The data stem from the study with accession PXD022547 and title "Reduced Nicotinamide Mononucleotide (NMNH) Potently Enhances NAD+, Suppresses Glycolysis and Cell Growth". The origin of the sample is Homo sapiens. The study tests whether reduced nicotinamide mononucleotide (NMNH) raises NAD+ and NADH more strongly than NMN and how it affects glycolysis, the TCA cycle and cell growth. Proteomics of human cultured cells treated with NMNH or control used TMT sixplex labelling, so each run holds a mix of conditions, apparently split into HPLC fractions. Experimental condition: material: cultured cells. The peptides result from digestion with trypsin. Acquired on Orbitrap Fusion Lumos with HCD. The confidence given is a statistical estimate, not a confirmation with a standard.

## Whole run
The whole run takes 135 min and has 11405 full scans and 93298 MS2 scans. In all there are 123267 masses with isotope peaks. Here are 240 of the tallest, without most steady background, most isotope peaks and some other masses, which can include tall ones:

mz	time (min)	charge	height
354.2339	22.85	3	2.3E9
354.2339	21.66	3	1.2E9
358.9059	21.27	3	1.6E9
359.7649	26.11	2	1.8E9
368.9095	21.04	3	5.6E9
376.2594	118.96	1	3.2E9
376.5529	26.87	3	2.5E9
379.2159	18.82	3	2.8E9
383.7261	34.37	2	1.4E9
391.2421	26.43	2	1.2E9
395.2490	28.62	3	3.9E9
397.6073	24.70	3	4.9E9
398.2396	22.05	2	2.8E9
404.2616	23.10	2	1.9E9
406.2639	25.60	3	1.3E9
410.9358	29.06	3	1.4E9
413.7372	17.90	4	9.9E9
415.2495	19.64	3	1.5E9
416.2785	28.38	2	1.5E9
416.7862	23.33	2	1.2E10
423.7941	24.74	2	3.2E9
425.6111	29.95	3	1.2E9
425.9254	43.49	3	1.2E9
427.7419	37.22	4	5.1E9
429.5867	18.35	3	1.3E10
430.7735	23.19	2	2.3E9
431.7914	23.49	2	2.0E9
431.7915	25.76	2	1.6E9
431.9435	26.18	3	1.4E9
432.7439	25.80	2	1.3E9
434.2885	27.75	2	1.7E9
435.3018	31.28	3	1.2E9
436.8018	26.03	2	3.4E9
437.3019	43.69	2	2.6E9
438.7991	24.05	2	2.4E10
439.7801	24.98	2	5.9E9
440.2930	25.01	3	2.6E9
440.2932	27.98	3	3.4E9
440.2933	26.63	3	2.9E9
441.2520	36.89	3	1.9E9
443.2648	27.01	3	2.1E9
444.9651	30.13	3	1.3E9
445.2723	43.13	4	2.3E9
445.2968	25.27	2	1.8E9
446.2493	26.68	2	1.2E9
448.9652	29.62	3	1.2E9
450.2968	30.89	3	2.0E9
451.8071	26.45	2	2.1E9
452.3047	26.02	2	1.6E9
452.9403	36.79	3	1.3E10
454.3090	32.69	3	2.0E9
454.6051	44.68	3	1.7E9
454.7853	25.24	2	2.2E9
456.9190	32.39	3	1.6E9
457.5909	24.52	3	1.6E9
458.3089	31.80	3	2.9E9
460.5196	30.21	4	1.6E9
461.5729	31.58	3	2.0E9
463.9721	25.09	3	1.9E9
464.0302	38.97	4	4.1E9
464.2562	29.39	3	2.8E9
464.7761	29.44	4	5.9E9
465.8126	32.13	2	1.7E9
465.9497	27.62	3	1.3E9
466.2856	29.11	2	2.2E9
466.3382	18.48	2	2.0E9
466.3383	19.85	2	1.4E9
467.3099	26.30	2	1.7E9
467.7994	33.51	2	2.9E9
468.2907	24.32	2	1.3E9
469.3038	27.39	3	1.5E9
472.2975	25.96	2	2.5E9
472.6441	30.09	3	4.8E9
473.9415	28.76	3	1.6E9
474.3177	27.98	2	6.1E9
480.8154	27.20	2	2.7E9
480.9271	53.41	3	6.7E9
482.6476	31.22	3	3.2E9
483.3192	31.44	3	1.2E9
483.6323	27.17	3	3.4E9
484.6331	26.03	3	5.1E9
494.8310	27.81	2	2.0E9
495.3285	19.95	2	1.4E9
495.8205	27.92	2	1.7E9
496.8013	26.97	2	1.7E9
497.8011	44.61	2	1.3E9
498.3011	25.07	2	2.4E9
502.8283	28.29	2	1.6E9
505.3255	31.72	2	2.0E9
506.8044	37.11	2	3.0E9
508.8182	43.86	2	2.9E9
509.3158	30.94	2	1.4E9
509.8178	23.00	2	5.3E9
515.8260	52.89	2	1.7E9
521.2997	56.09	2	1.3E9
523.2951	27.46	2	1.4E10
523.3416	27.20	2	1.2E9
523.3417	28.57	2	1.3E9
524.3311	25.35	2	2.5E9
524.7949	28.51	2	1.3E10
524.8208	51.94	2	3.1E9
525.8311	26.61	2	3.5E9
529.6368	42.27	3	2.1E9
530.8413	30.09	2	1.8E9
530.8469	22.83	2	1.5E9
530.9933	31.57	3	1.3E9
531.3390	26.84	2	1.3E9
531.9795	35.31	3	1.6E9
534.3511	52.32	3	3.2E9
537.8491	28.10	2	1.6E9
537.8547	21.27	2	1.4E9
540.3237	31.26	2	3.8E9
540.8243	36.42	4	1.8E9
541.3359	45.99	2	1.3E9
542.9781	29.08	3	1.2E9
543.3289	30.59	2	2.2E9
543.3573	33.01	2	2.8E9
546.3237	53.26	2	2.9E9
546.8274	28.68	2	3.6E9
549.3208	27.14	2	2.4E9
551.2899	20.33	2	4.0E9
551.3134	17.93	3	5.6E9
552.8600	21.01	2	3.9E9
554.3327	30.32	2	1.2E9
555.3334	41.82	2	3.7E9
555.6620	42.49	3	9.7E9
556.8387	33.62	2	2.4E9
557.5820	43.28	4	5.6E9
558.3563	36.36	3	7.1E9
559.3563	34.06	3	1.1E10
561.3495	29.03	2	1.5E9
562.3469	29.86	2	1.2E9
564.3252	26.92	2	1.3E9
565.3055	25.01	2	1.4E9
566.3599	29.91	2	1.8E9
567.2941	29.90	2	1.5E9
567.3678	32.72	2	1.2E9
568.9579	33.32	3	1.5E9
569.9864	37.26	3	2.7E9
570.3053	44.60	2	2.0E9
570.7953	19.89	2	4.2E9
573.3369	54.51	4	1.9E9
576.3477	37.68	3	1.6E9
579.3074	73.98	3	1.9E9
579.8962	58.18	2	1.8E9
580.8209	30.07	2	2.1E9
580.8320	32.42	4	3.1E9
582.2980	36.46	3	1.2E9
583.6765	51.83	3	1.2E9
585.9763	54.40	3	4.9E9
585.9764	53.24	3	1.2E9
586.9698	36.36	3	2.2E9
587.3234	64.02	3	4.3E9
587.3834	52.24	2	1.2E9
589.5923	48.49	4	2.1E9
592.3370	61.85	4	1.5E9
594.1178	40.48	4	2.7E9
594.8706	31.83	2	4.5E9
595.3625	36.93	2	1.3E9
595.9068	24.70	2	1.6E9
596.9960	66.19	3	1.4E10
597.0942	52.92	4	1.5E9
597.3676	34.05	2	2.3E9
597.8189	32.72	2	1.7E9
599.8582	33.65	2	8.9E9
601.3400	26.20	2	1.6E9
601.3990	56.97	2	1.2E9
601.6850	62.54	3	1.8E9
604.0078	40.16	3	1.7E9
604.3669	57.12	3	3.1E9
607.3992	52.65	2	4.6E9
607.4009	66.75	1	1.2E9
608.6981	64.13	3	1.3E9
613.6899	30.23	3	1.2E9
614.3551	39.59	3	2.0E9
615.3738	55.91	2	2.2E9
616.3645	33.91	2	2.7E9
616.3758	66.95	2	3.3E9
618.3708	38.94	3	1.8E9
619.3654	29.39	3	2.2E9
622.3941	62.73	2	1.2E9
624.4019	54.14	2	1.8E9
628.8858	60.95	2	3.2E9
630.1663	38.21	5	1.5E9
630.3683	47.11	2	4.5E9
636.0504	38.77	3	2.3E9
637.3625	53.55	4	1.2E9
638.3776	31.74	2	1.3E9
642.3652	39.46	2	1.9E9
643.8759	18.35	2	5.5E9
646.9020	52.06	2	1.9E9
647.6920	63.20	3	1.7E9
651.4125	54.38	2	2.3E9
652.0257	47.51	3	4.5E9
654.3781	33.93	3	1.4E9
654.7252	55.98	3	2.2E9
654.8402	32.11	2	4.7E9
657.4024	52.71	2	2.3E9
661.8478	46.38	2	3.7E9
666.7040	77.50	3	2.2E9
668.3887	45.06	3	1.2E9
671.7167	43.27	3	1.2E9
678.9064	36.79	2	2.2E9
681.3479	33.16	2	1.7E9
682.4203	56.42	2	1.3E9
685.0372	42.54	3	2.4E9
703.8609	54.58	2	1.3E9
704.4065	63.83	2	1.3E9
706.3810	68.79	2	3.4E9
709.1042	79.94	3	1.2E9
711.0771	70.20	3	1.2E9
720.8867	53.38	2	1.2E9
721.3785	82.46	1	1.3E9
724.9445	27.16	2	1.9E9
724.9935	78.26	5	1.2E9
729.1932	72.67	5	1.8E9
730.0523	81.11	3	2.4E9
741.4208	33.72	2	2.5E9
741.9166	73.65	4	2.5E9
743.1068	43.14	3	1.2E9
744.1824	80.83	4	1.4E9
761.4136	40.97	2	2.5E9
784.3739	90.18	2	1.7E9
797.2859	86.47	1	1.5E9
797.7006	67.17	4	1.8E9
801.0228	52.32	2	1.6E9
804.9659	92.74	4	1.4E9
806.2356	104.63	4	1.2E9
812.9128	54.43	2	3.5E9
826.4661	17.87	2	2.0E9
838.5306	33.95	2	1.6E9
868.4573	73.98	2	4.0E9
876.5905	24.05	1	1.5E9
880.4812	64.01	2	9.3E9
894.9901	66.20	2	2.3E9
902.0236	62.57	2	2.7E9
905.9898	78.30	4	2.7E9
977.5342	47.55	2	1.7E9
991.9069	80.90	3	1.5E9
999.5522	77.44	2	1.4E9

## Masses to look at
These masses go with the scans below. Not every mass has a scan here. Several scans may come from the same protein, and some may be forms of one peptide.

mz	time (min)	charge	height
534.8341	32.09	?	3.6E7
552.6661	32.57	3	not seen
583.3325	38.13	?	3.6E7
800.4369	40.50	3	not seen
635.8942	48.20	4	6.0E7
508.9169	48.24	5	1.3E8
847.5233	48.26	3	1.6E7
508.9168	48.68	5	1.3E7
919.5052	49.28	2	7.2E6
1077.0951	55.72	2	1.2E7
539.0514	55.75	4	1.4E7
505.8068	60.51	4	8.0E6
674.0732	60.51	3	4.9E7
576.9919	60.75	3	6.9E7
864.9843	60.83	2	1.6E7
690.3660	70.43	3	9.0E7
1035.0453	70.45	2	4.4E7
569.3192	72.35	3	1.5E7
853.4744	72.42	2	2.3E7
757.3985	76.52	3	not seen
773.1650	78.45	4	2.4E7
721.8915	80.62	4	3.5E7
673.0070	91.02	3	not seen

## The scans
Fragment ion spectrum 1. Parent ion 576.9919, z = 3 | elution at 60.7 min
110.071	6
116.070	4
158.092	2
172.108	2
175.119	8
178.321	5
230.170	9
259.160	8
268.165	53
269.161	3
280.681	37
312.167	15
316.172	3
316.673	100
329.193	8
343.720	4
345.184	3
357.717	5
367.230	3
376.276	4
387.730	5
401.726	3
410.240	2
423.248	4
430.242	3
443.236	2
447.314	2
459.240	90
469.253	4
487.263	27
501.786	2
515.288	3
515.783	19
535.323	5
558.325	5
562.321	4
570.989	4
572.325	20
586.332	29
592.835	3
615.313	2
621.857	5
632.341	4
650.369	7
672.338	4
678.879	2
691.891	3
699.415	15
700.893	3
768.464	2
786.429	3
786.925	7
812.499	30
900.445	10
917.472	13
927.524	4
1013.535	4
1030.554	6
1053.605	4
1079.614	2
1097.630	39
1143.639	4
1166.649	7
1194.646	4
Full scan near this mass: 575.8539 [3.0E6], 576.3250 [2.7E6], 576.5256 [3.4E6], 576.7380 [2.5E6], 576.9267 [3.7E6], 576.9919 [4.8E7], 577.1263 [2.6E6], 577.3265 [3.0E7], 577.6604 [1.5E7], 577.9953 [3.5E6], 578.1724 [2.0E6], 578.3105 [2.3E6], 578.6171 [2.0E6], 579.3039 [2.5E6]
What each peak is: 158.092 (y1-NH3), 175.119 (y1), 230.170 (intact tag), 259.160 (b2²⁺), 312.167 (y3-NH3), 316.673 (b3²⁺), 329.193 (y3), 345.184 (b4²⁺), 401.726 (b5²⁺), 430.242 (y4), 459.240 (b6²⁺), 469.253 (y5-H2O), 487.263 (y5), 515.783 (b7²⁺), 570.989 (precursor-H2O³⁺), 572.325 (b8²⁺), 586.332 (y6), 615.313 (b3-NH3), 621.857 (b9²⁺), 632.341 (b3), 650.369 (b10²⁺), 672.338 (b4-NH3), 691.891 (b11-H2O²⁺), 699.415 (y7), 700.893 (b11²⁺), 812.499 (y8), 900.445 (b6-NH3), 917.472 (b6), 927.524 (y9), 1013.535 (b7-NH3), 1030.554 (b7), 1079.614 (y11-H2O), 1097.630 (y11), 1143.639 (b8), 1194.646 (y12-H2O)
Best candidate: [TMT6plex]-MRN[Deamidated]GIDILVGTPGR
Reliability: firm
Close rivals: -
Source protein: Nucleolar RNA helicase 2 (DDX21, Q9NR30)

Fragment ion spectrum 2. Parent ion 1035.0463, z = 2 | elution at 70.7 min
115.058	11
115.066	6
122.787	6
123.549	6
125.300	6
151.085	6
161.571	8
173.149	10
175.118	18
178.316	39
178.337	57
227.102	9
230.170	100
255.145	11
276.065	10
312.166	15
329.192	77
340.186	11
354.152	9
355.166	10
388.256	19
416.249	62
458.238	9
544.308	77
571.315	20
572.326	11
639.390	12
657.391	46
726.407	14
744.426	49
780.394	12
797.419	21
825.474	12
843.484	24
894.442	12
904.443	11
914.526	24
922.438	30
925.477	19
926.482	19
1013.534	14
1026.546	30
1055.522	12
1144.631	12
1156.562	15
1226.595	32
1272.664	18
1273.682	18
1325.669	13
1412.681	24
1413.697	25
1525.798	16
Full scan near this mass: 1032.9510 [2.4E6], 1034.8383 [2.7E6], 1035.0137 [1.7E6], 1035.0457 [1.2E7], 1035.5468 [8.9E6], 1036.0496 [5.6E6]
What each peak is: 175.118 (y1), 227.102 (internal PE), 230.170 (intact tag), 255.145 (y2-NH3), 312.166 (y3-NH3), 329.192 (y3), 340.186 (internal PEL), 388.256 (a1), 416.249 (b1), 458.238 (y4), 544.308 (b2), 571.315 (y5), 639.390 (b3-H2O), 657.391 (b3), 726.407 (b4-H2O), 744.426 (b4), 780.394 (y7-NH3), 797.419 (y7), 825.474 (b5-H2O), 843.484 (b5), 914.526 (b6), 925.477 (y8), 926.482 (y8 M+1), 1026.546 (precursor-NH3²⁺), 1144.631 (b8), 1226.595 (y11), 1272.664 (b9), 1325.669 (y12), 1412.681 (y13), 1525.798 (y14)
Best candidate: [TMT6plex]-WQLSVATEQPELEGPR
Reliability: firm
Close rivals: -
Source protein: Nucleolar RNA helicase 2 (DDX21, Q9NR30)

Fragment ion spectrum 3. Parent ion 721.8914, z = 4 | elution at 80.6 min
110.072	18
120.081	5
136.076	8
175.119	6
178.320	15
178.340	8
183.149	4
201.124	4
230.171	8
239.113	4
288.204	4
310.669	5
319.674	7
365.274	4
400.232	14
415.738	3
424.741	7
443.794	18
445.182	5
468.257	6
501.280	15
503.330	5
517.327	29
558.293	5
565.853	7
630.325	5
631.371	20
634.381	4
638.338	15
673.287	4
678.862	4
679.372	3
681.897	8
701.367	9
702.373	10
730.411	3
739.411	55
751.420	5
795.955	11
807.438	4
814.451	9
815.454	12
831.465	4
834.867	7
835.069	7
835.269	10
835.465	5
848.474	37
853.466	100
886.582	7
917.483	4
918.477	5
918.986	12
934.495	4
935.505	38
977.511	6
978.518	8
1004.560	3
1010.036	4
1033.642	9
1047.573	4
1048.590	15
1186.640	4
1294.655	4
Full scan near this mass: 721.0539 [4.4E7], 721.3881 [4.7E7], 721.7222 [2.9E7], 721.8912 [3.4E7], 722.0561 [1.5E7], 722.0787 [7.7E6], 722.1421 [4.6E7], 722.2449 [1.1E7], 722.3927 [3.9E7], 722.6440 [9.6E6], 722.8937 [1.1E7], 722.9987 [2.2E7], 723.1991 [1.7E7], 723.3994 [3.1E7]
What each peak is: 110.072 (immonium H), 120.081 (immonium F), 175.119 (y1), 201.124 (internal LS), 230.171 (intact tag), 239.113 (internal HT), 310.669 (y5-H2O²⁺), 319.674 (y5²⁺), 400.232 (y3), 415.738 (y7-H2O²⁺), 424.741 (y7²⁺), 443.794 (b4²⁺), 468.257 (y8²⁺), 501.280 (y4), 517.327 (b5²⁺), 565.853 (b6²⁺), 631.371 (b7²⁺), 638.338 (y5), 673.287 (internal PMTDLD), 681.897 (b8²⁺), 730.411 (b9-H2O²⁺), 739.411 (b9²⁺), 751.420 (y6), 795.955 (b10²⁺), 848.474 (y7), 853.466 (b11²⁺), 886.582 (b4), 918.477 (y8-NH3), 918.986 (b12²⁺), 935.505 (y8), 1010.036 (b14-H2O²⁺), 1033.642 (b5), 1048.590 (y9), 1294.655 (y11)
Best candidate: [TMT6plex]-K[TMT6plex]GLEFPMTDLDMLSPIHTPQR
Reliability: firm
Close rivals: -
Source protein: Target of Myb1 membrane trafficking protein (TOM1, O60784)
Further peaks fit a co-eluting peptide: [TMT6plex]-EAEAAIYHLQLFEELR [z=3] - 288.204 (y2), 701.367 (b5), 814.451 (b6), 934.495 (y7), 977.511 (b7)

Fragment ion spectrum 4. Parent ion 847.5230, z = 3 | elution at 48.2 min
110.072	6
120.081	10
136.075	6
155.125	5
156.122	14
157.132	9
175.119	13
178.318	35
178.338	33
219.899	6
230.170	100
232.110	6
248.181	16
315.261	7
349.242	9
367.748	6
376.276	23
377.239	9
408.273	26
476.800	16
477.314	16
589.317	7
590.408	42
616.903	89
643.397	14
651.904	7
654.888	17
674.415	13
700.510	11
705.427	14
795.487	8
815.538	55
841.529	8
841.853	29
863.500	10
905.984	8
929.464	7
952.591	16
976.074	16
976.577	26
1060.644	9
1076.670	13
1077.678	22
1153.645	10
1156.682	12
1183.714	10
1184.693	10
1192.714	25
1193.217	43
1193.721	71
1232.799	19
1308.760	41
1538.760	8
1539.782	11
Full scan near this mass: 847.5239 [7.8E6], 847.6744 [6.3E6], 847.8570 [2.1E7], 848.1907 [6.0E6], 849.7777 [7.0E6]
What each peak is: 110.072 (immonium H), 230.170 (intact tag), 315.261 (a1), 376.276 (y1), 408.273 (b3²⁺), 476.800 (b4²⁺), 590.408 (y3), 616.903 (y7²⁺), 643.397 (internal N[Deamidated]GK[TMT6plex]L), 654.888 (b7²⁺), 674.415 (y8²⁺), 700.510 (b2), 705.427 (y4), 815.538 (b3), 841.529 (precursor-H2O³⁺), 841.853 (precursor-NH3³⁺), 863.500 (y11²⁺), 952.591 (b4), 976.074 (b11²⁺), 976.577 (b11²⁺ M+1), 1193.721 (b6), 1232.799 (y7), 1308.760 (b7)
Best candidate: [TMT6plex]-IK[TMT6plex]DHIQN[Deamidated]GK[TMT6plex]LDLTK[TMT6plex]
Reliability: firm
Close rivals: -
Source protein: Nucleolar RNA helicase 2 (DDX21, Q9NR30)

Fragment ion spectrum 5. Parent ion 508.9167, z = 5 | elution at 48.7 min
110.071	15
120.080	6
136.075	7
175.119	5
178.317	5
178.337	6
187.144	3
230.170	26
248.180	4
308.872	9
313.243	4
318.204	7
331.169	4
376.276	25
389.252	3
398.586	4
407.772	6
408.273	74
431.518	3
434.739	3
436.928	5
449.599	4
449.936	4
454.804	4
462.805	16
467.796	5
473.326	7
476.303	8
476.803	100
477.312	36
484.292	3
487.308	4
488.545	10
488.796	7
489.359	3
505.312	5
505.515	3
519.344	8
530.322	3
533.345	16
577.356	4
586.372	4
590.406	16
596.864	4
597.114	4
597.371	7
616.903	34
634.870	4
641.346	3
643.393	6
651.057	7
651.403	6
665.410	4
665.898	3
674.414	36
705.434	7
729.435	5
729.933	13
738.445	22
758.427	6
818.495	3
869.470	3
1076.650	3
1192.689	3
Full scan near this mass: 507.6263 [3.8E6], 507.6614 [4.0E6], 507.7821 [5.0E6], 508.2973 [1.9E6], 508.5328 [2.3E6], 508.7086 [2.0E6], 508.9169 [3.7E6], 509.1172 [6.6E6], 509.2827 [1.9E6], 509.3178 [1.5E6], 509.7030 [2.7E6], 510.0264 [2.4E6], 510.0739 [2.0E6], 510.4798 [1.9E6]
The same neutral mass as scan 4, at another charge and at about the same time. Recurring here: scan 4's b3²⁺, b4²⁺, y1, y3, y4, y7²⁺ and y8²⁺.
What each peak is: 110.071 (immonium H), 230.170 (intact tag), 318.204 (b4³⁺), 376.276 (y1), 398.586 (b6³⁺), 408.273 (b3²⁺), 436.928 (b7³⁺), 467.796 (b4-H2O²⁺), 476.803 (b4²⁺), 505.312 (precursor-H2O⁵⁺), 505.515 (precursor-NH3⁵⁺), 530.322 (y10³⁺), 533.345 (b5²⁺), 590.406 (y3), 597.371 (b6²⁺), 616.903 (y7²⁺), 643.393 (internal N[Deamidated]GK[TMT6plex]L), 651.057 (b11³⁺), 665.410 (y8-H2O²⁺), 665.898 (y8-NH3²⁺), 674.414 (y8²⁺), 705.434 (y4), 729.435 (y9-H2O²⁺), 729.933 (y9-NH3²⁺), 738.445 (y9²⁺)
Best candidate: [TMT6plex]-IK[TMT6plex]DHIQN[Deamidated]GK[TMT6plex]LDLTK[TMT6plex]
Reliability: firm
Close rivals: -
Source protein: Nucleolar RNA helicase 2 (DDX21, Q9NR30)

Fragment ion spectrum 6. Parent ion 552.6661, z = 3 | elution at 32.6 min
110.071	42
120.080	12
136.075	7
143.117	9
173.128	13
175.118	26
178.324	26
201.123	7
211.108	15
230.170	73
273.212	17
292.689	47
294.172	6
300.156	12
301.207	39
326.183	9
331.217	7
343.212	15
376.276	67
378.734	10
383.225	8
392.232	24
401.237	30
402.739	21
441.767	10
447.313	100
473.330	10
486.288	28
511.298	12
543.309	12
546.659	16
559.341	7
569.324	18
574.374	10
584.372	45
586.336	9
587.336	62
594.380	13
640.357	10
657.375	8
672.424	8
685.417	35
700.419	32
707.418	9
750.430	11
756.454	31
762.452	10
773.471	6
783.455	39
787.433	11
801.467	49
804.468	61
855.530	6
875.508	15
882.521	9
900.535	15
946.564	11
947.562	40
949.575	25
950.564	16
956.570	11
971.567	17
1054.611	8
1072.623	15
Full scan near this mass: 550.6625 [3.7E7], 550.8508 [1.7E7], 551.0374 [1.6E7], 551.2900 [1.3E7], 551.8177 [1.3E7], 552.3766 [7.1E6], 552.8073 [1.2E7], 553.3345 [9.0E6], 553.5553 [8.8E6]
What each peak is: 110.071 (immonium H), 173.128 (internal TV-CO), 201.123 (internal TV), 230.170 (intact tag), 273.212 (a1), 292.689 (y3²⁺), 301.207 (b1), 343.212 (y4²⁺), 376.276 (y1), 378.734 (y5²⁺), 447.313 (y2), 486.288 (b3), 546.659 (precursor-H2O³⁺), 559.341 (a4), 569.324 (b4-H2O), 584.372 (y3), 587.336 (b4), 672.424 (a5), 685.417 (y4), 700.419 (b5), 756.454 (y5), 773.471 (a6), 783.455 (b6-H2O), 801.467 (b6), 855.530 (y6), 882.521 (b7-H2O), 900.535 (b7), 956.570 (y7), 971.567 (b8), 1054.611 (b9-H2O), 1072.623 (b9)
Best candidate: [TMT6plex]-AGQTITVATHAK[TMT6plex]
Reliability: firm
Close rivals: -
Source protein: Nuclear factor related to kappa-B-binding protein (NFRKB, Q6P4R8)

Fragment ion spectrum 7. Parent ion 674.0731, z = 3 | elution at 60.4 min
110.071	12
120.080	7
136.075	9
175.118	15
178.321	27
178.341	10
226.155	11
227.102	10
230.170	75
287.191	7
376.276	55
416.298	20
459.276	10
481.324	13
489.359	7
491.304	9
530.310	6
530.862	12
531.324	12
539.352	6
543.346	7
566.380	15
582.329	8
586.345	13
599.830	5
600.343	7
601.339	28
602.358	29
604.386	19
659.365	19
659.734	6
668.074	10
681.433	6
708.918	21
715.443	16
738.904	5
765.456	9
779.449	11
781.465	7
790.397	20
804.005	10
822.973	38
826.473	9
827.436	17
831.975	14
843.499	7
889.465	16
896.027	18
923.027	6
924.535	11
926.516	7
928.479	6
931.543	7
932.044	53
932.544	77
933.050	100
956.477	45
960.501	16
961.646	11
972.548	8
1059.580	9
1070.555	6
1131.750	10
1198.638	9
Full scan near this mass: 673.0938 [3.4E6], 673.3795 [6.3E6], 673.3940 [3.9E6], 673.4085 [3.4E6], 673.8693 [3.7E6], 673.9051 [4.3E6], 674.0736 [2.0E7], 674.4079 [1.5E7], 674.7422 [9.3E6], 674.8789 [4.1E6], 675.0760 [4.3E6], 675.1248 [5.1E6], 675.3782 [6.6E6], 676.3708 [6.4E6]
What each peak is: 230.170 (intact tag), 287.191 (b1), 376.276 (y1), 459.276 (b3), 481.324 (y4²⁺), 491.304 (y2), 530.310 (b4), 530.862 (y5²⁺), 566.380 (y6²⁺), 604.386 (y3), 668.074 (precursor-H2O³⁺), 681.433 (y8²⁺), 708.918 (b10²⁺), 765.456 (b11²⁺), 781.465 (y10²⁺), 790.397 (b6), 822.973 (b12²⁺), 889.465 (b7), 960.501 (b8), 961.646 (y4), 1059.580 (b9), 1131.750 (y6)
Best candidate: [TMT6plex]-GTAAEMVAVK[TMT6plex]LDK[TMT6plex]
Reliability: firm
Close rivals: -
Source protein: Sec1 family domain-containing protein 1 (SCFD1, Q8WVM8)

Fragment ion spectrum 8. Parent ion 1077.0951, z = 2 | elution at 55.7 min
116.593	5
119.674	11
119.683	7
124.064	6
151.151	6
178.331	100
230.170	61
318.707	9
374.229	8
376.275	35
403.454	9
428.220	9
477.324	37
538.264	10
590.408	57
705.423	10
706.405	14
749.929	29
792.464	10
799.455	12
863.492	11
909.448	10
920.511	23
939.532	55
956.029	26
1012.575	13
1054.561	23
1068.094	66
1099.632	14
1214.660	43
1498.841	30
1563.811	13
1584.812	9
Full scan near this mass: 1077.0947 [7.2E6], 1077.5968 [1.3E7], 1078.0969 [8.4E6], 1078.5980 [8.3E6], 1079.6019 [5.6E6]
What each peak is: 230.170 (intact tag), 376.275 (y1), 428.220 (b4), 477.324 (y2), 538.264 (b5-H2O), 590.408 (y3), 705.423 (y4), 706.405 (y8²⁺), 749.929 (y9²⁺), 792.464 (y5), 799.455 (y10²⁺), 863.492 (y11²⁺), 920.511 (y12²⁺), 939.532 (y6), 956.029 (y13²⁺), 1012.575 (y14²⁺), 1054.561 (y7), 1068.094 (precursor-H2O²⁺), 1099.632 (b8), 1214.660 (b9), 1498.841 (y9)
Best candidate: ELANQVSK[TMT6plex]DFSDITK[TMT6plex]
Reliability: firm
Close rivals: -
Source protein: Nucleolar RNA helicase 2 (DDX21, Q9NR30)

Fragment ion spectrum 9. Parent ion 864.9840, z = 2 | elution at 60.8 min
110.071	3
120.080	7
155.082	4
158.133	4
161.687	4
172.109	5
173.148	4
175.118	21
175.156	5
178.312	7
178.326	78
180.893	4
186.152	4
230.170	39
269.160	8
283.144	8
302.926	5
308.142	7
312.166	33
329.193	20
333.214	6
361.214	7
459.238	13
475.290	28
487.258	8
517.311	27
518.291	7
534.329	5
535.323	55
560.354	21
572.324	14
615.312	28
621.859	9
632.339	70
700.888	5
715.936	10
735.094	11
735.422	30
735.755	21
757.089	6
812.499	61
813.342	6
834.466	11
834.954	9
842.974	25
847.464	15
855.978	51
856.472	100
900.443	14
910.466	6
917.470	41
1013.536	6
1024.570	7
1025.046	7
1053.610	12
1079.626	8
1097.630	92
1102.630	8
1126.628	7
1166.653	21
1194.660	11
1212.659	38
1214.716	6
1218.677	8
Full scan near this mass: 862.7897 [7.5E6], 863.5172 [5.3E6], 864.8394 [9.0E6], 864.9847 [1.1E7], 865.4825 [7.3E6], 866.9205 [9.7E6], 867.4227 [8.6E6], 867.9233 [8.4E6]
Same neutral mass as scan 1, at another charge and at about the same time. The peaks in common include that scan's b8²⁺, b9²⁺, b11²⁺, y1, y3, y5, y8 and y11.
What each peak is: 155.082 (internal PG), 175.118 (y1), 230.170 (intact tag), 312.166 (y3-NH3), 329.193 (y3), 333.214 (a1), 361.214 (b1), 487.258 (y5), 517.311 (b2), 572.324 (b8²⁺), 615.312 (b3-NH3), 621.859 (b9²⁺), 632.339 (b3), 700.888 (b11²⁺), 812.499 (y8), 855.978 (precursor-H2O²⁺), 856.472 (precursor-NH3²⁺), 900.443 (b6-NH3), 917.470 (b6), 1013.536 (b7-NH3), 1079.626 (y11-H2O), 1097.630 (y11), 1194.660 (y12-H2O), 1212.659 (y12)
Best candidate: [TMT6plex]-MRN[Deamidated]GIDILVGTPGR
Reliability: firm
Close rivals: -
Source protein: Nucleolar RNA helicase 2 (DDX21, Q9NR30)

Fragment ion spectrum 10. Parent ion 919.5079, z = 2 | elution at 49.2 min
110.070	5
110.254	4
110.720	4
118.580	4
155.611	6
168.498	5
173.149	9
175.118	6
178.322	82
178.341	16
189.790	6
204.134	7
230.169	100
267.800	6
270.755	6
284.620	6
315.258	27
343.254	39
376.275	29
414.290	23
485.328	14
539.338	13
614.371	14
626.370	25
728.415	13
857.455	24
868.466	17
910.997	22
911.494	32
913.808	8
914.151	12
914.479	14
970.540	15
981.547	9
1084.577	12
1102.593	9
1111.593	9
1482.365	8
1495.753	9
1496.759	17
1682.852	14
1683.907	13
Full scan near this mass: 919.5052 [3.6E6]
What each peak is: 230.169 (intact tag), 315.258 (a1), 343.254 (b1), 376.275 (y1), 414.290 (b2), 485.328 (b3), 539.338 (y2), 614.371 (b4), 626.370 (y3), 728.415 (b5), 857.455 (b6), 868.466 (y5), 910.997 (precursor-NH3²⁺), 911.494 (precursor-NH3²⁺ M+1), 970.540 (b7), 981.547 (y6), 1084.577 (b8), 1495.753 (y11)
Best candidate: [TMT6plex]-IAAENELNQSYK[TMT6plex]
Reliability: firm
Close rivals: -
Source protein: Importin-8 (IPO8, O15397)

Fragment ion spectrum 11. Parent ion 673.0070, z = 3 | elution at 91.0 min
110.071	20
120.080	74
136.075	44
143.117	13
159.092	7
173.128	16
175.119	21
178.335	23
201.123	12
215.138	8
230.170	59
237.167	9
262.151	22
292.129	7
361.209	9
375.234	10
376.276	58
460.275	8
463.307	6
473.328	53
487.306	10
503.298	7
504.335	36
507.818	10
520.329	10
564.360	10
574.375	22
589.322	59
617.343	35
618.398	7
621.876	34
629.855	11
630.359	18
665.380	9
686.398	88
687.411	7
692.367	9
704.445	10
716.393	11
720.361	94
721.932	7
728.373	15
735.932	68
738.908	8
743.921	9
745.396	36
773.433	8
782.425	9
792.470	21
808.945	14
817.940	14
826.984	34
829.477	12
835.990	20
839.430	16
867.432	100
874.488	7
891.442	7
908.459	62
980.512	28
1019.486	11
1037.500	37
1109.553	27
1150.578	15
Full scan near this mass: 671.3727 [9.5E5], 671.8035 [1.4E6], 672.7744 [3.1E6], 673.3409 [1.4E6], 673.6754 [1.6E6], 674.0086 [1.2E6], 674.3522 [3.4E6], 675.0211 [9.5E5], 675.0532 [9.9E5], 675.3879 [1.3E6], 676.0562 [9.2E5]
What each peak is: 120.080 (immonium F), 136.075 (immonium Y), 173.128 (internal IS-CO), 175.119 (y1), 201.123 (internal IS), 230.170 (intact tag), 262.151 (y2), 292.129 (internal YQ), 361.209 (b1), 375.234 (y3), 460.275 (b2), 503.298 (y4), 589.322 (b3), 617.343 (y5), 692.367 (a4), 720.361 (b4), 728.373 (y6-NH3), 745.396 (y6), 839.430 (a5), 867.432 (b5), 891.442 (y7-NH3), 908.459 (y7), 980.512 (b6), 1019.486 (y8-H2O), 1037.500 (y8), 1109.553 (b7), 1150.578 (y9)
Best candidate: [TMT6plex]-MVEMFLEYQNQISR
Reliability: firm
Close rivals: -
Source protein: Kinetochore protein Spc25 (SPC25, Q9HBM1)

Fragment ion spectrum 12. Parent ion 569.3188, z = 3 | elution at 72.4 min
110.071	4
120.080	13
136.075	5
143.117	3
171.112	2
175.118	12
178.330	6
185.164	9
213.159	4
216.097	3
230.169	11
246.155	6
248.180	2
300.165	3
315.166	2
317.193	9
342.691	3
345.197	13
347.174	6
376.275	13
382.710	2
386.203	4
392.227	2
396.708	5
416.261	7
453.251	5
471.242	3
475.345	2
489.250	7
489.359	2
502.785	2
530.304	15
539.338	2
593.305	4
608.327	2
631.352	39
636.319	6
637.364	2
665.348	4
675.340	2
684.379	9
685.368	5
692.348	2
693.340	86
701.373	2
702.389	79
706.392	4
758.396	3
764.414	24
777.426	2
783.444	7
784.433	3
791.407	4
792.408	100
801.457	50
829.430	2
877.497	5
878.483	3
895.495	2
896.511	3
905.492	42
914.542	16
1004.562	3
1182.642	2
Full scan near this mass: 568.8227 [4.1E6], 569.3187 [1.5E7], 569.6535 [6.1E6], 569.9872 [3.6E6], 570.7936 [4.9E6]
What each peak is: 120.080 (immonium F), 143.117 (internal VA-CO), 171.112 (internal VA), 175.118 (y1), 185.164 (internal VL-CO), 213.159 (internal VL), 216.097 (internal TN), 230.169 (intact tag), 246.155 (y2), 300.165 (y3-NH3), 315.166 (internal TNV), 317.193 (y3), 342.691 (y7-H2O²⁺), 345.197 (b1), 386.203 (internal VATN), 392.227 (y8-H2O²⁺), 416.261 (y4), 471.242 (b3-H2O), 489.250 (b3), 530.304 (y5), 608.327 (a4), 631.352 (y6), 636.319 (b4), 665.348 (a5), 684.379 (y7-H2O), 685.368 (y7-NH3), 693.340 (b5), 702.389 (y7), 764.414 (a6), 783.444 (y8-H2O), 784.433 (y8-NH3), 792.408 (b6), 801.457 (y8), 877.497 (a7), 905.492 (b7), 914.542 (y9), 1004.562 (b8)
Best candidate: [TMT6plex]-N[Deamidated]GSFGVLVATNVAAR
Reliability: firm
Close rivals: -
Source protein: Nucleolar RNA helicase 2 (DDX21, Q9NR30)

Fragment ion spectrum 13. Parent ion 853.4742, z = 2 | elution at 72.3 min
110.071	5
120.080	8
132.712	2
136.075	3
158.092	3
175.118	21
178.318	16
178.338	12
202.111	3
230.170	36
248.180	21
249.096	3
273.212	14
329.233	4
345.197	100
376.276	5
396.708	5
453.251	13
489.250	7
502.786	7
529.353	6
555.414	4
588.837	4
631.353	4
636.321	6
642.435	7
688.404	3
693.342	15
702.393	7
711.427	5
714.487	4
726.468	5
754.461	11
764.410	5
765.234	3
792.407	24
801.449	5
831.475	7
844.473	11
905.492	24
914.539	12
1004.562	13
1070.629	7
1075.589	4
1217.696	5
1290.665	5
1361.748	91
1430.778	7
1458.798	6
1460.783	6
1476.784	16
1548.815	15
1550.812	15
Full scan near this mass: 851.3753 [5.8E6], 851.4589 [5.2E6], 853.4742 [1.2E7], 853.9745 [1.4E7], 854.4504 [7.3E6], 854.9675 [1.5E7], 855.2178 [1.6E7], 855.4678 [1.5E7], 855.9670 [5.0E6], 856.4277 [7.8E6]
The same neutral mass as scan 12, at another charge and at about the same time. Shared peaks include that scan's b6, b7, b8, y1, y6, y7, y8 and y9.
What each peak is: 120.080 (immonium F), 158.092 (y1-NH3), 175.118 (y1), 230.170 (intact tag), 345.197 (b1), 489.250 (b3), 631.353 (y6), 636.321 (b4), 693.342 (b5), 702.393 (y7), 764.410 (a6), 792.407 (b6), 801.449 (y8), 844.473 (precursor-H2O²⁺), 905.492 (b7), 914.539 (y9), 1004.562 (b8), 1070.629 (y11), 1075.589 (b9), 1217.696 (y12), 1361.748 (y14), 1460.783 (b13)
Best candidate: [TMT6plex]-N[Deamidated]GSFGVLVATNVAAR
Reliability: firm
Close rivals: -
Source protein: Nucleolar RNA helicase 2 (DDX21, Q9NR30)

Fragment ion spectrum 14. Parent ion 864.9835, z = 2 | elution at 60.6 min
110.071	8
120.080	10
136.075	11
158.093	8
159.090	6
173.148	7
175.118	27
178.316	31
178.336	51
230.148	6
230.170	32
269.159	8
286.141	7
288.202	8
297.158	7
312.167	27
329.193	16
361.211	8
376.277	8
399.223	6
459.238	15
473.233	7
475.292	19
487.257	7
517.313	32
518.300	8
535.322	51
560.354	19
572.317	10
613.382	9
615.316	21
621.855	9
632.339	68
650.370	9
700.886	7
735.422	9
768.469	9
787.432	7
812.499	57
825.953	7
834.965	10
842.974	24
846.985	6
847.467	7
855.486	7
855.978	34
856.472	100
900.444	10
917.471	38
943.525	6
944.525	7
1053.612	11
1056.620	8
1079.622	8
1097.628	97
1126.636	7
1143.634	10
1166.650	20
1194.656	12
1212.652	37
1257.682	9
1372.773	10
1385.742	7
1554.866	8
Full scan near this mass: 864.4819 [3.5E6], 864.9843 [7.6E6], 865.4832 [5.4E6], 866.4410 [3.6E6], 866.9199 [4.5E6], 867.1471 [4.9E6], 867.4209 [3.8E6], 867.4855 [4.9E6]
The same precursor as scan 9 and at about the same time. Shared peaks include that scan's b9²⁺, b11²⁺, y1, y3, y5, y8, y11 and y12.
What each peak is: 158.093 (y1-NH3), 175.118 (y1), 230.170 (intact tag), 286.141 (internal N[Deamidated]GI), 312.167 (y3-NH3), 329.193 (y3), 361.211 (b1), 399.223 (internal GIDI), 487.257 (y5), 517.313 (b2), 572.317 (b8²⁺), 615.316 (b3-NH3), 621.855 (b9²⁺), 632.339 (b3), 650.370 (b10²⁺), 700.886 (b11²⁺), 812.499 (y8), 855.978 (precursor-H2O²⁺), 856.472 (precursor-NH3²⁺), 900.444 (b6-NH3), 917.471 (b6), 1079.622 (y11-H2O), 1097.628 (y11), 1143.634 (b8), 1194.656 (y12-H2O), 1212.652 (y12), 1554.866 (b13)
Best candidate: [TMT6plex]-MRN[Deamidated]GIDILVGTPGR
Reliability: firm
Close rivals: -
Source protein: Nucleolar RNA helicase 2 (DDX21, Q9NR30)

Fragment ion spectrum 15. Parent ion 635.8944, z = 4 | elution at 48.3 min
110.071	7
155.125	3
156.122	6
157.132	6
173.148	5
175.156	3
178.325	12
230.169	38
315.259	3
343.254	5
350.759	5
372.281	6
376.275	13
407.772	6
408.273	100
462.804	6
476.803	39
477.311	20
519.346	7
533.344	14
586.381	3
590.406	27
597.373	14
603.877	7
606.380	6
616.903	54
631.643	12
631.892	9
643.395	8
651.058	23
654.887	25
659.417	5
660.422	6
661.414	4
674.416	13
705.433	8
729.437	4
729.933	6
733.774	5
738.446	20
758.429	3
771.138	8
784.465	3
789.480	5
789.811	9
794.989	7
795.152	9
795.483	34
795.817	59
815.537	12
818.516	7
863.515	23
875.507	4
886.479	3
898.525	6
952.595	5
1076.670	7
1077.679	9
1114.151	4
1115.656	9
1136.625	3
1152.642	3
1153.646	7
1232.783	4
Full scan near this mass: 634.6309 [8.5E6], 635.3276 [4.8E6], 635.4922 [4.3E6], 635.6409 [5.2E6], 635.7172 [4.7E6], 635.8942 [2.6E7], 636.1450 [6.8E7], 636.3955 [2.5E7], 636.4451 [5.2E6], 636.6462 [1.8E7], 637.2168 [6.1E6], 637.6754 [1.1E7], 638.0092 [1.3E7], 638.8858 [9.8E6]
Same neutral mass as scan 4, at another charge and at about the same time. The peaks in common include that scan's b4²⁺, b7²⁺, y1, y3, y4, y7²⁺, y8²⁺ and y11²⁺.
What each peak is: 110.071 (immonium H), 230.169 (intact tag), 315.259 (a1), 343.254 (b1), 350.759 (b2²⁺), 376.275 (y1), 408.273 (b3²⁺), 476.803 (b4²⁺), 533.344 (b5²⁺), 590.406 (y3), 597.373 (b6²⁺), 616.903 (y7²⁺), 631.643 (precursor-NH3⁴⁺), 631.892 (precursor-NH3⁴⁺ M+1), 643.395 (internal N[Deamidated]GK[TMT6plex]L), 651.058 (b11³⁺), 654.887 (b7²⁺), 674.416 (y8²⁺), 705.433 (y4), 729.437 (y9-H2O²⁺), 729.933 (y9-NH3²⁺), 738.446 (y9²⁺), 794.989 (y10²⁺), 815.537 (b3), 818.516 (y5), 863.515 (y11²⁺), 952.595 (b4)
Best candidate: [TMT6plex]-IK[TMT6plex]DHIQN[Deamidated]GK[TMT6plex]LDLTK[TMT6plex]
Reliability: firm
Close rivals: -
Source protein: Nucleolar RNA helicase 2 (DDX21, Q9NR30)

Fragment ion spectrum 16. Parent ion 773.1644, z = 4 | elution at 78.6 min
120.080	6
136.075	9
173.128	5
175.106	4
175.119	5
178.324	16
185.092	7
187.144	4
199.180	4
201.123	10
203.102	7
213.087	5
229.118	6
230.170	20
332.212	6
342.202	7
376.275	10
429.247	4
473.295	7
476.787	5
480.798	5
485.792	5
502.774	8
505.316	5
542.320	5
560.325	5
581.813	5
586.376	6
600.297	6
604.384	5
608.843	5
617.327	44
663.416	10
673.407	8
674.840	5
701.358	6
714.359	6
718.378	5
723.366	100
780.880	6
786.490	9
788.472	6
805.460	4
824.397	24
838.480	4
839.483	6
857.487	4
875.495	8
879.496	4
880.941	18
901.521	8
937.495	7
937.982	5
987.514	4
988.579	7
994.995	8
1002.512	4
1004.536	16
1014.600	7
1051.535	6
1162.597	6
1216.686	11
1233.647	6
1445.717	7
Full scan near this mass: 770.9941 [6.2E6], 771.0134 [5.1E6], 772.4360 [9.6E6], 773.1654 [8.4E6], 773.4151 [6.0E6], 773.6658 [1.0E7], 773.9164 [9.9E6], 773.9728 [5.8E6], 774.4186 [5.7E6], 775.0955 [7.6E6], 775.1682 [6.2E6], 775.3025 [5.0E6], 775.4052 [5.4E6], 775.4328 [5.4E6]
What each peak is: 173.128 (internal SL-CO), 175.106 (a2), 175.119 (y1), 185.092 (b2-H2O), 201.123 (internal SL), 203.102 (b2), 213.087 (internal DP), 229.118 (internal LD), 230.170 (intact tag), 332.212 (y3²⁺), 342.202 (internal LLD), 429.247 (b6-H2O²⁺), 473.295 (internal DK[TMT6plex]), 485.792 (b7-H2O²⁺), 502.774 (y6²⁺), 560.325 (internal DK[TMT6plex]S), 581.813 (y8²⁺), 586.376 (internal LDK[TMT6plex]), 617.327 (y9²⁺), 663.416 (y3), 673.407 (internal LDK[TMT6plex]S), 674.840 (y10²⁺), 701.358 (y17³⁺), 714.359 (y11-H2O²⁺), 723.366 (y11²⁺), 780.880 (y12²⁺), 788.472 (b5), 824.397 (y13²⁺), 857.487 (b6-H2O), 875.495 (b6), 880.941 (y14²⁺), 987.514 (y6-NH3), 988.579 (b7), 994.995 (y16²⁺), 1004.536 (y6), 1051.535 (y17²⁺), 1162.597 (y8), 1216.686 (b9), 1233.647 (y9), 1445.717 (y11)
Best candidate: TTLDK[TMT6plex]SLLDIISDPDAGTPEDK[TMT6plex]MR
Reliability: firm
Close rivals: -
Source protein: Sec1 family domain-containing protein 1 (SCFD1, Q8WVM8)

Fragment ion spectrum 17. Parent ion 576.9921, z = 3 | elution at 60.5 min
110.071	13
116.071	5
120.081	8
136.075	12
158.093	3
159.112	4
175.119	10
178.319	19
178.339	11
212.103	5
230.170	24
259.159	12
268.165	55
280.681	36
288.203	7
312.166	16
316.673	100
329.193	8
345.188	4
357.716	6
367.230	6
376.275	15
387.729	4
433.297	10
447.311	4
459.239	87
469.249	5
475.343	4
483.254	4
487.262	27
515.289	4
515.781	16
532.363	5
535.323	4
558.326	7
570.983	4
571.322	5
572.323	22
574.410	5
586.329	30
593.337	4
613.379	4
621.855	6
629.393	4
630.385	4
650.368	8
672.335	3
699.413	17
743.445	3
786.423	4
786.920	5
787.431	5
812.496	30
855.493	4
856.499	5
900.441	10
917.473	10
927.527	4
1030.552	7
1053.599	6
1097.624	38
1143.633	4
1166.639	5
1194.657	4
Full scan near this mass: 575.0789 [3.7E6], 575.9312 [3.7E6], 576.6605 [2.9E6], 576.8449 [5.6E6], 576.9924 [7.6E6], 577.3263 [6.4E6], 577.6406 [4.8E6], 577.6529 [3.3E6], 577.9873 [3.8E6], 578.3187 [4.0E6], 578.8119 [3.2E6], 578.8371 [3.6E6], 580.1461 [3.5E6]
Same precursor as scan 1 and at about the same time. The peaks in common include that scan's y1, y3, y5, y6, y7, y8, y9 and y11.
What each peak is: 158.093 (y1-NH3), 175.119 (y1), 230.170 (intact tag), 259.159 (b2²⁺), 312.166 (y3-NH3), 316.673 (b3²⁺), 329.193 (y3), 345.188 (b4²⁺), 459.239 (b6²⁺), 469.249 (y5-H2O), 487.262 (y5), 515.781 (b7²⁺), 570.983 (precursor-H2O³⁺), 571.322 (precursor-NH3³⁺), 572.323 (b8²⁺), 586.329 (y6), 621.855 (b9²⁺), 650.368 (b10²⁺), 672.335 (b4-NH3), 699.413 (y7), 812.496 (y8), 900.441 (b6-NH3), 917.473 (b6), 927.527 (y9), 1030.552 (b7), 1097.624 (y11), 1143.633 (b8), 1194.657 (y12-H2O)
Best candidate: [TMT6plex]-MRN[Deamidated]GIDILVGTPGR
Reliability: firm
Close rivals: -
Source protein: Nucleolar RNA helicase 2 (DDX21, Q9NR30)

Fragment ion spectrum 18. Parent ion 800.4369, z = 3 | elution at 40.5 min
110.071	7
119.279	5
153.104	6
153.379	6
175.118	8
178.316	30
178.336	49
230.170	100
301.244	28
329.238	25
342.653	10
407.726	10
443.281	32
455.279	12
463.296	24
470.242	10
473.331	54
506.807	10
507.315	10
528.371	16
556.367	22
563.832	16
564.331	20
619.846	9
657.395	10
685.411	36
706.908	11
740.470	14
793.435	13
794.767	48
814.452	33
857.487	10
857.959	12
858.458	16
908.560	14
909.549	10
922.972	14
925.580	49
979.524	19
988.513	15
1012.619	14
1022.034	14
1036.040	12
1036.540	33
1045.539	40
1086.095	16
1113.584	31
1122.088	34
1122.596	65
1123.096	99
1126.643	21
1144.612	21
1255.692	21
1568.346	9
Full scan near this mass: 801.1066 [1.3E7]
What each peak is: 230.170 (intact tag), 301.244 (a1), 329.238 (b1), 443.281 (b2), 463.296 (y7²⁺), 473.331 (y2), 506.807 (y8²⁺), 528.371 (a3), 556.367 (b3), 563.832 (y9²⁺), 564.331 (y9²⁺ M+1), 619.846 (y10-NH3²⁺), 685.411 (b4), 740.470 (y5-NH3), 793.435 (y14²⁺), 794.767 (precursor-NH3³⁺), 814.452 (b5), 857.959 (y15²⁺), 858.458 (y15²⁺ M+1), 908.560 (y7-NH3), 925.580 (y7), 988.513 (b7), 1012.619 (y8), 1036.040 (y18²⁺), 1045.539 (b8), 1126.643 (y9), 1144.612 (b9), 1255.692 (y10)
Best candidate: [TMT6plex]-VNLEESSGVENSPAGARPK[TMT6plex]
Reliability: firm
Close rivals: -
Source protein: Sec1 family domain-containing protein 1 (SCFD1, Q8WVM8)

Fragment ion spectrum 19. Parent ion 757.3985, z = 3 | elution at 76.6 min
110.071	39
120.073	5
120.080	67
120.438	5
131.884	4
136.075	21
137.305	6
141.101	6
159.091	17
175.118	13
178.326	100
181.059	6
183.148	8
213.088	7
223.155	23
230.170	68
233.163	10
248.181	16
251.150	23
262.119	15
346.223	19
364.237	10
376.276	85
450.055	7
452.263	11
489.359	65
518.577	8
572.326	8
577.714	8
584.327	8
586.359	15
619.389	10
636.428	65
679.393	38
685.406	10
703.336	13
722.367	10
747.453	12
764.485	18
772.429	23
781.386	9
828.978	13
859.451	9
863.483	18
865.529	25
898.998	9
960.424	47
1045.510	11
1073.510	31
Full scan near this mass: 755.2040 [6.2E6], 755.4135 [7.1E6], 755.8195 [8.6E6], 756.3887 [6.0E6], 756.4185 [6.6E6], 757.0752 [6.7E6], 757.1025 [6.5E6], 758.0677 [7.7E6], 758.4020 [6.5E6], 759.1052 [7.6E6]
What each peak is: 110.071 (immonium H), 120.080 (immonium F), 136.075 (immonium Y), 223.155 (a2), 230.170 (intact tag), 251.150 (b2), 262.119 (internal FN), 346.223 (b3-H2O), 364.237 (b3), 376.276 (y1), 489.359 (y2), 636.428 (y3), 703.336 (b12²⁺), 764.485 (y4), 865.529 (y5), 960.424 (b8), 1045.510 (a9), 1073.510 (b9)
Best candidate: HILYGC[Carbamidomethyl]SELFNATQFIK[TMT6plex]
Reliability: firm
Close rivals: -
Source protein: Sec1 family domain-containing protein 1 (SCFD1, Q8WVM8)

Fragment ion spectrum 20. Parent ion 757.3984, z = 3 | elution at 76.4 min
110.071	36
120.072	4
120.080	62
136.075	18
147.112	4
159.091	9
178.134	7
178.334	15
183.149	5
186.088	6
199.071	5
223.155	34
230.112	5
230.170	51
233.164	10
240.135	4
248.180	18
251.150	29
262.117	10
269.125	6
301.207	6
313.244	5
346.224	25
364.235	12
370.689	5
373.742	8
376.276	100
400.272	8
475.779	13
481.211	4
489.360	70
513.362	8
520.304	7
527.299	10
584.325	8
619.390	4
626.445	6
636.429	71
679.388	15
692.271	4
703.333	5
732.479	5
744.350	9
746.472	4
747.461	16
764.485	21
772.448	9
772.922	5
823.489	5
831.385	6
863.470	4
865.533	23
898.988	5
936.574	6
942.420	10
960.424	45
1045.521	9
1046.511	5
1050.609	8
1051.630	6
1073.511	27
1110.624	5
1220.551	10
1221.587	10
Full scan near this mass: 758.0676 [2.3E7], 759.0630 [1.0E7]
The same precursor as scan 19 and at about the same time. The peaks in common include that scan's b8, b9, b12²⁺, y1, y2, y3, y4 and y5.
What each peak is: 110.071 (immonium H), 120.080 (immonium F), 136.075 (immonium Y), 186.088 (internal NA), 223.155 (a2), 230.112 (internal TQ), 230.170 (intact tag), 251.150 (b2), 262.117 (internal FN), 346.224 (b3-H2O), 364.235 (b3), 376.276 (y1), 489.360 (y2), 527.299 (b4), 584.325 (b5), 636.429 (y3), 703.333 (b12²⁺), 744.350 (b6), 746.472 (y4-H2O), 747.461 (y4-NH3), 764.485 (y4), 831.385 (b7), 865.533 (y5), 936.574 (y6), 942.420 (b8-H2O), 960.424 (b8), 1045.521 (a9), 1050.609 (y7), 1073.511 (b9)
Best candidate: HILYGC[Carbamidomethyl]SELFNATQFIK[TMT6plex]
Reliability: firm
Close rivals: -
Source protein: Sec1 family domain-containing protein 1 (SCFD1, Q8WVM8)

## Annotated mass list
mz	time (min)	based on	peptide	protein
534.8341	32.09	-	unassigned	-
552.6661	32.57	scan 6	[TMT6plex]-AGQTITVATHAK[TMT6plex]	NFRKB
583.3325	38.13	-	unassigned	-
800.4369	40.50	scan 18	[TMT6plex]-VNLEESSGVENSPAGARPK[TMT6plex]	SCFD1
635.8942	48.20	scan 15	[TMT6plex]-IK[TMT6plex]DHIQN[Deamidated]GK[TMT6plex]LDLTK[TMT6plex]	DDX21
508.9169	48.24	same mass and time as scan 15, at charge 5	[TMT6plex]-IK[TMT6plex]DHIQN[Deamidated]GK[TMT6plex]LDLTK[TMT6plex]	DDX21
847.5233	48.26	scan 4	[TMT6plex]-IK[TMT6plex]DHIQN[Deamidated]GK[TMT6plex]LDLTK[TMT6plex]	DDX21
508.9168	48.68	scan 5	[TMT6plex]-IK[TMT6plex]DHIQN[Deamidated]GK[TMT6plex]LDLTK[TMT6plex]	DDX21
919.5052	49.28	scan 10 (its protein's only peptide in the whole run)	[TMT6plex]-IAAENELNQSYK[TMT6plex]	IPO8 (rests on one peptide)
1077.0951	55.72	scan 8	ELANQVSK[TMT6plex]DFSDITK[TMT6plex]	DDX21
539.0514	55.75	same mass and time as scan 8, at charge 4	ELANQVSK[TMT6plex]DFSDITK[TMT6plex]	DDX21
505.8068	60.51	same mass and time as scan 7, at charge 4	[TMT6plex]-GTAAEMVAVK[TMT6plex]LDK[TMT6plex]	SCFD1
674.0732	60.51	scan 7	[TMT6plex]-GTAAEMVAVK[TMT6plex]LDK[TMT6plex]	SCFD1
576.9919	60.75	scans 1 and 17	[TMT6plex]-MRN[Deamidated]GIDILVGTPGR	DDX21
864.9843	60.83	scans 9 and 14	[TMT6plex]-MRN[Deamidated]GIDILVGTPGR	DDX21
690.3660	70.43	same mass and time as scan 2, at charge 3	[TMT6plex]-WQLSVATEQPELEGPR	DDX21
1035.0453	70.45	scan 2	[TMT6plex]-WQLSVATEQPELEGPR	DDX21
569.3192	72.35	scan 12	[TMT6plex]-N[Deamidated]GSFGVLVATNVAAR	DDX21
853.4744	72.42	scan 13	[TMT6plex]-N[Deamidated]GSFGVLVATNVAAR	DDX21
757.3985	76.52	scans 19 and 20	HILYGC[Carbamidomethyl]SELFNATQFIK[TMT6plex]	SCFD1
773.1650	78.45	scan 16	TTLDK[TMT6plex]SLLDIISDPDAGTPEDK[TMT6plex]MR	SCFD1
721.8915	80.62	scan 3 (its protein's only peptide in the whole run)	[TMT6plex]-K[TMT6plex]GLEFPMTDLDMLSPIHTPQR	TOM1 (rests on one peptide)
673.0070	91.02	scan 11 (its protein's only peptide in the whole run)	[TMT6plex]-MVEMFLEYQNQISR	SPC25 (rests on one peptide)

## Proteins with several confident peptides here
- Scans 1, 2, 4, 5, 8, 9, 12, 13, 14, 15 and 17: 5 peptides of Nucleolar RNA helicase 2 (DDX21, Q9NR30). These scans cover residues 271-285, 305-332, 485-499 and 703-718 of its 783 residues.
- Scans 7, 16, 18, 19 and 20: 4 peptides of Sec1 family domain-containing protein 1 (SCFD1, Q8WVM8). These scans cover residues 215-227, 292-310, 432-455 and 618-634 of its 642 residues.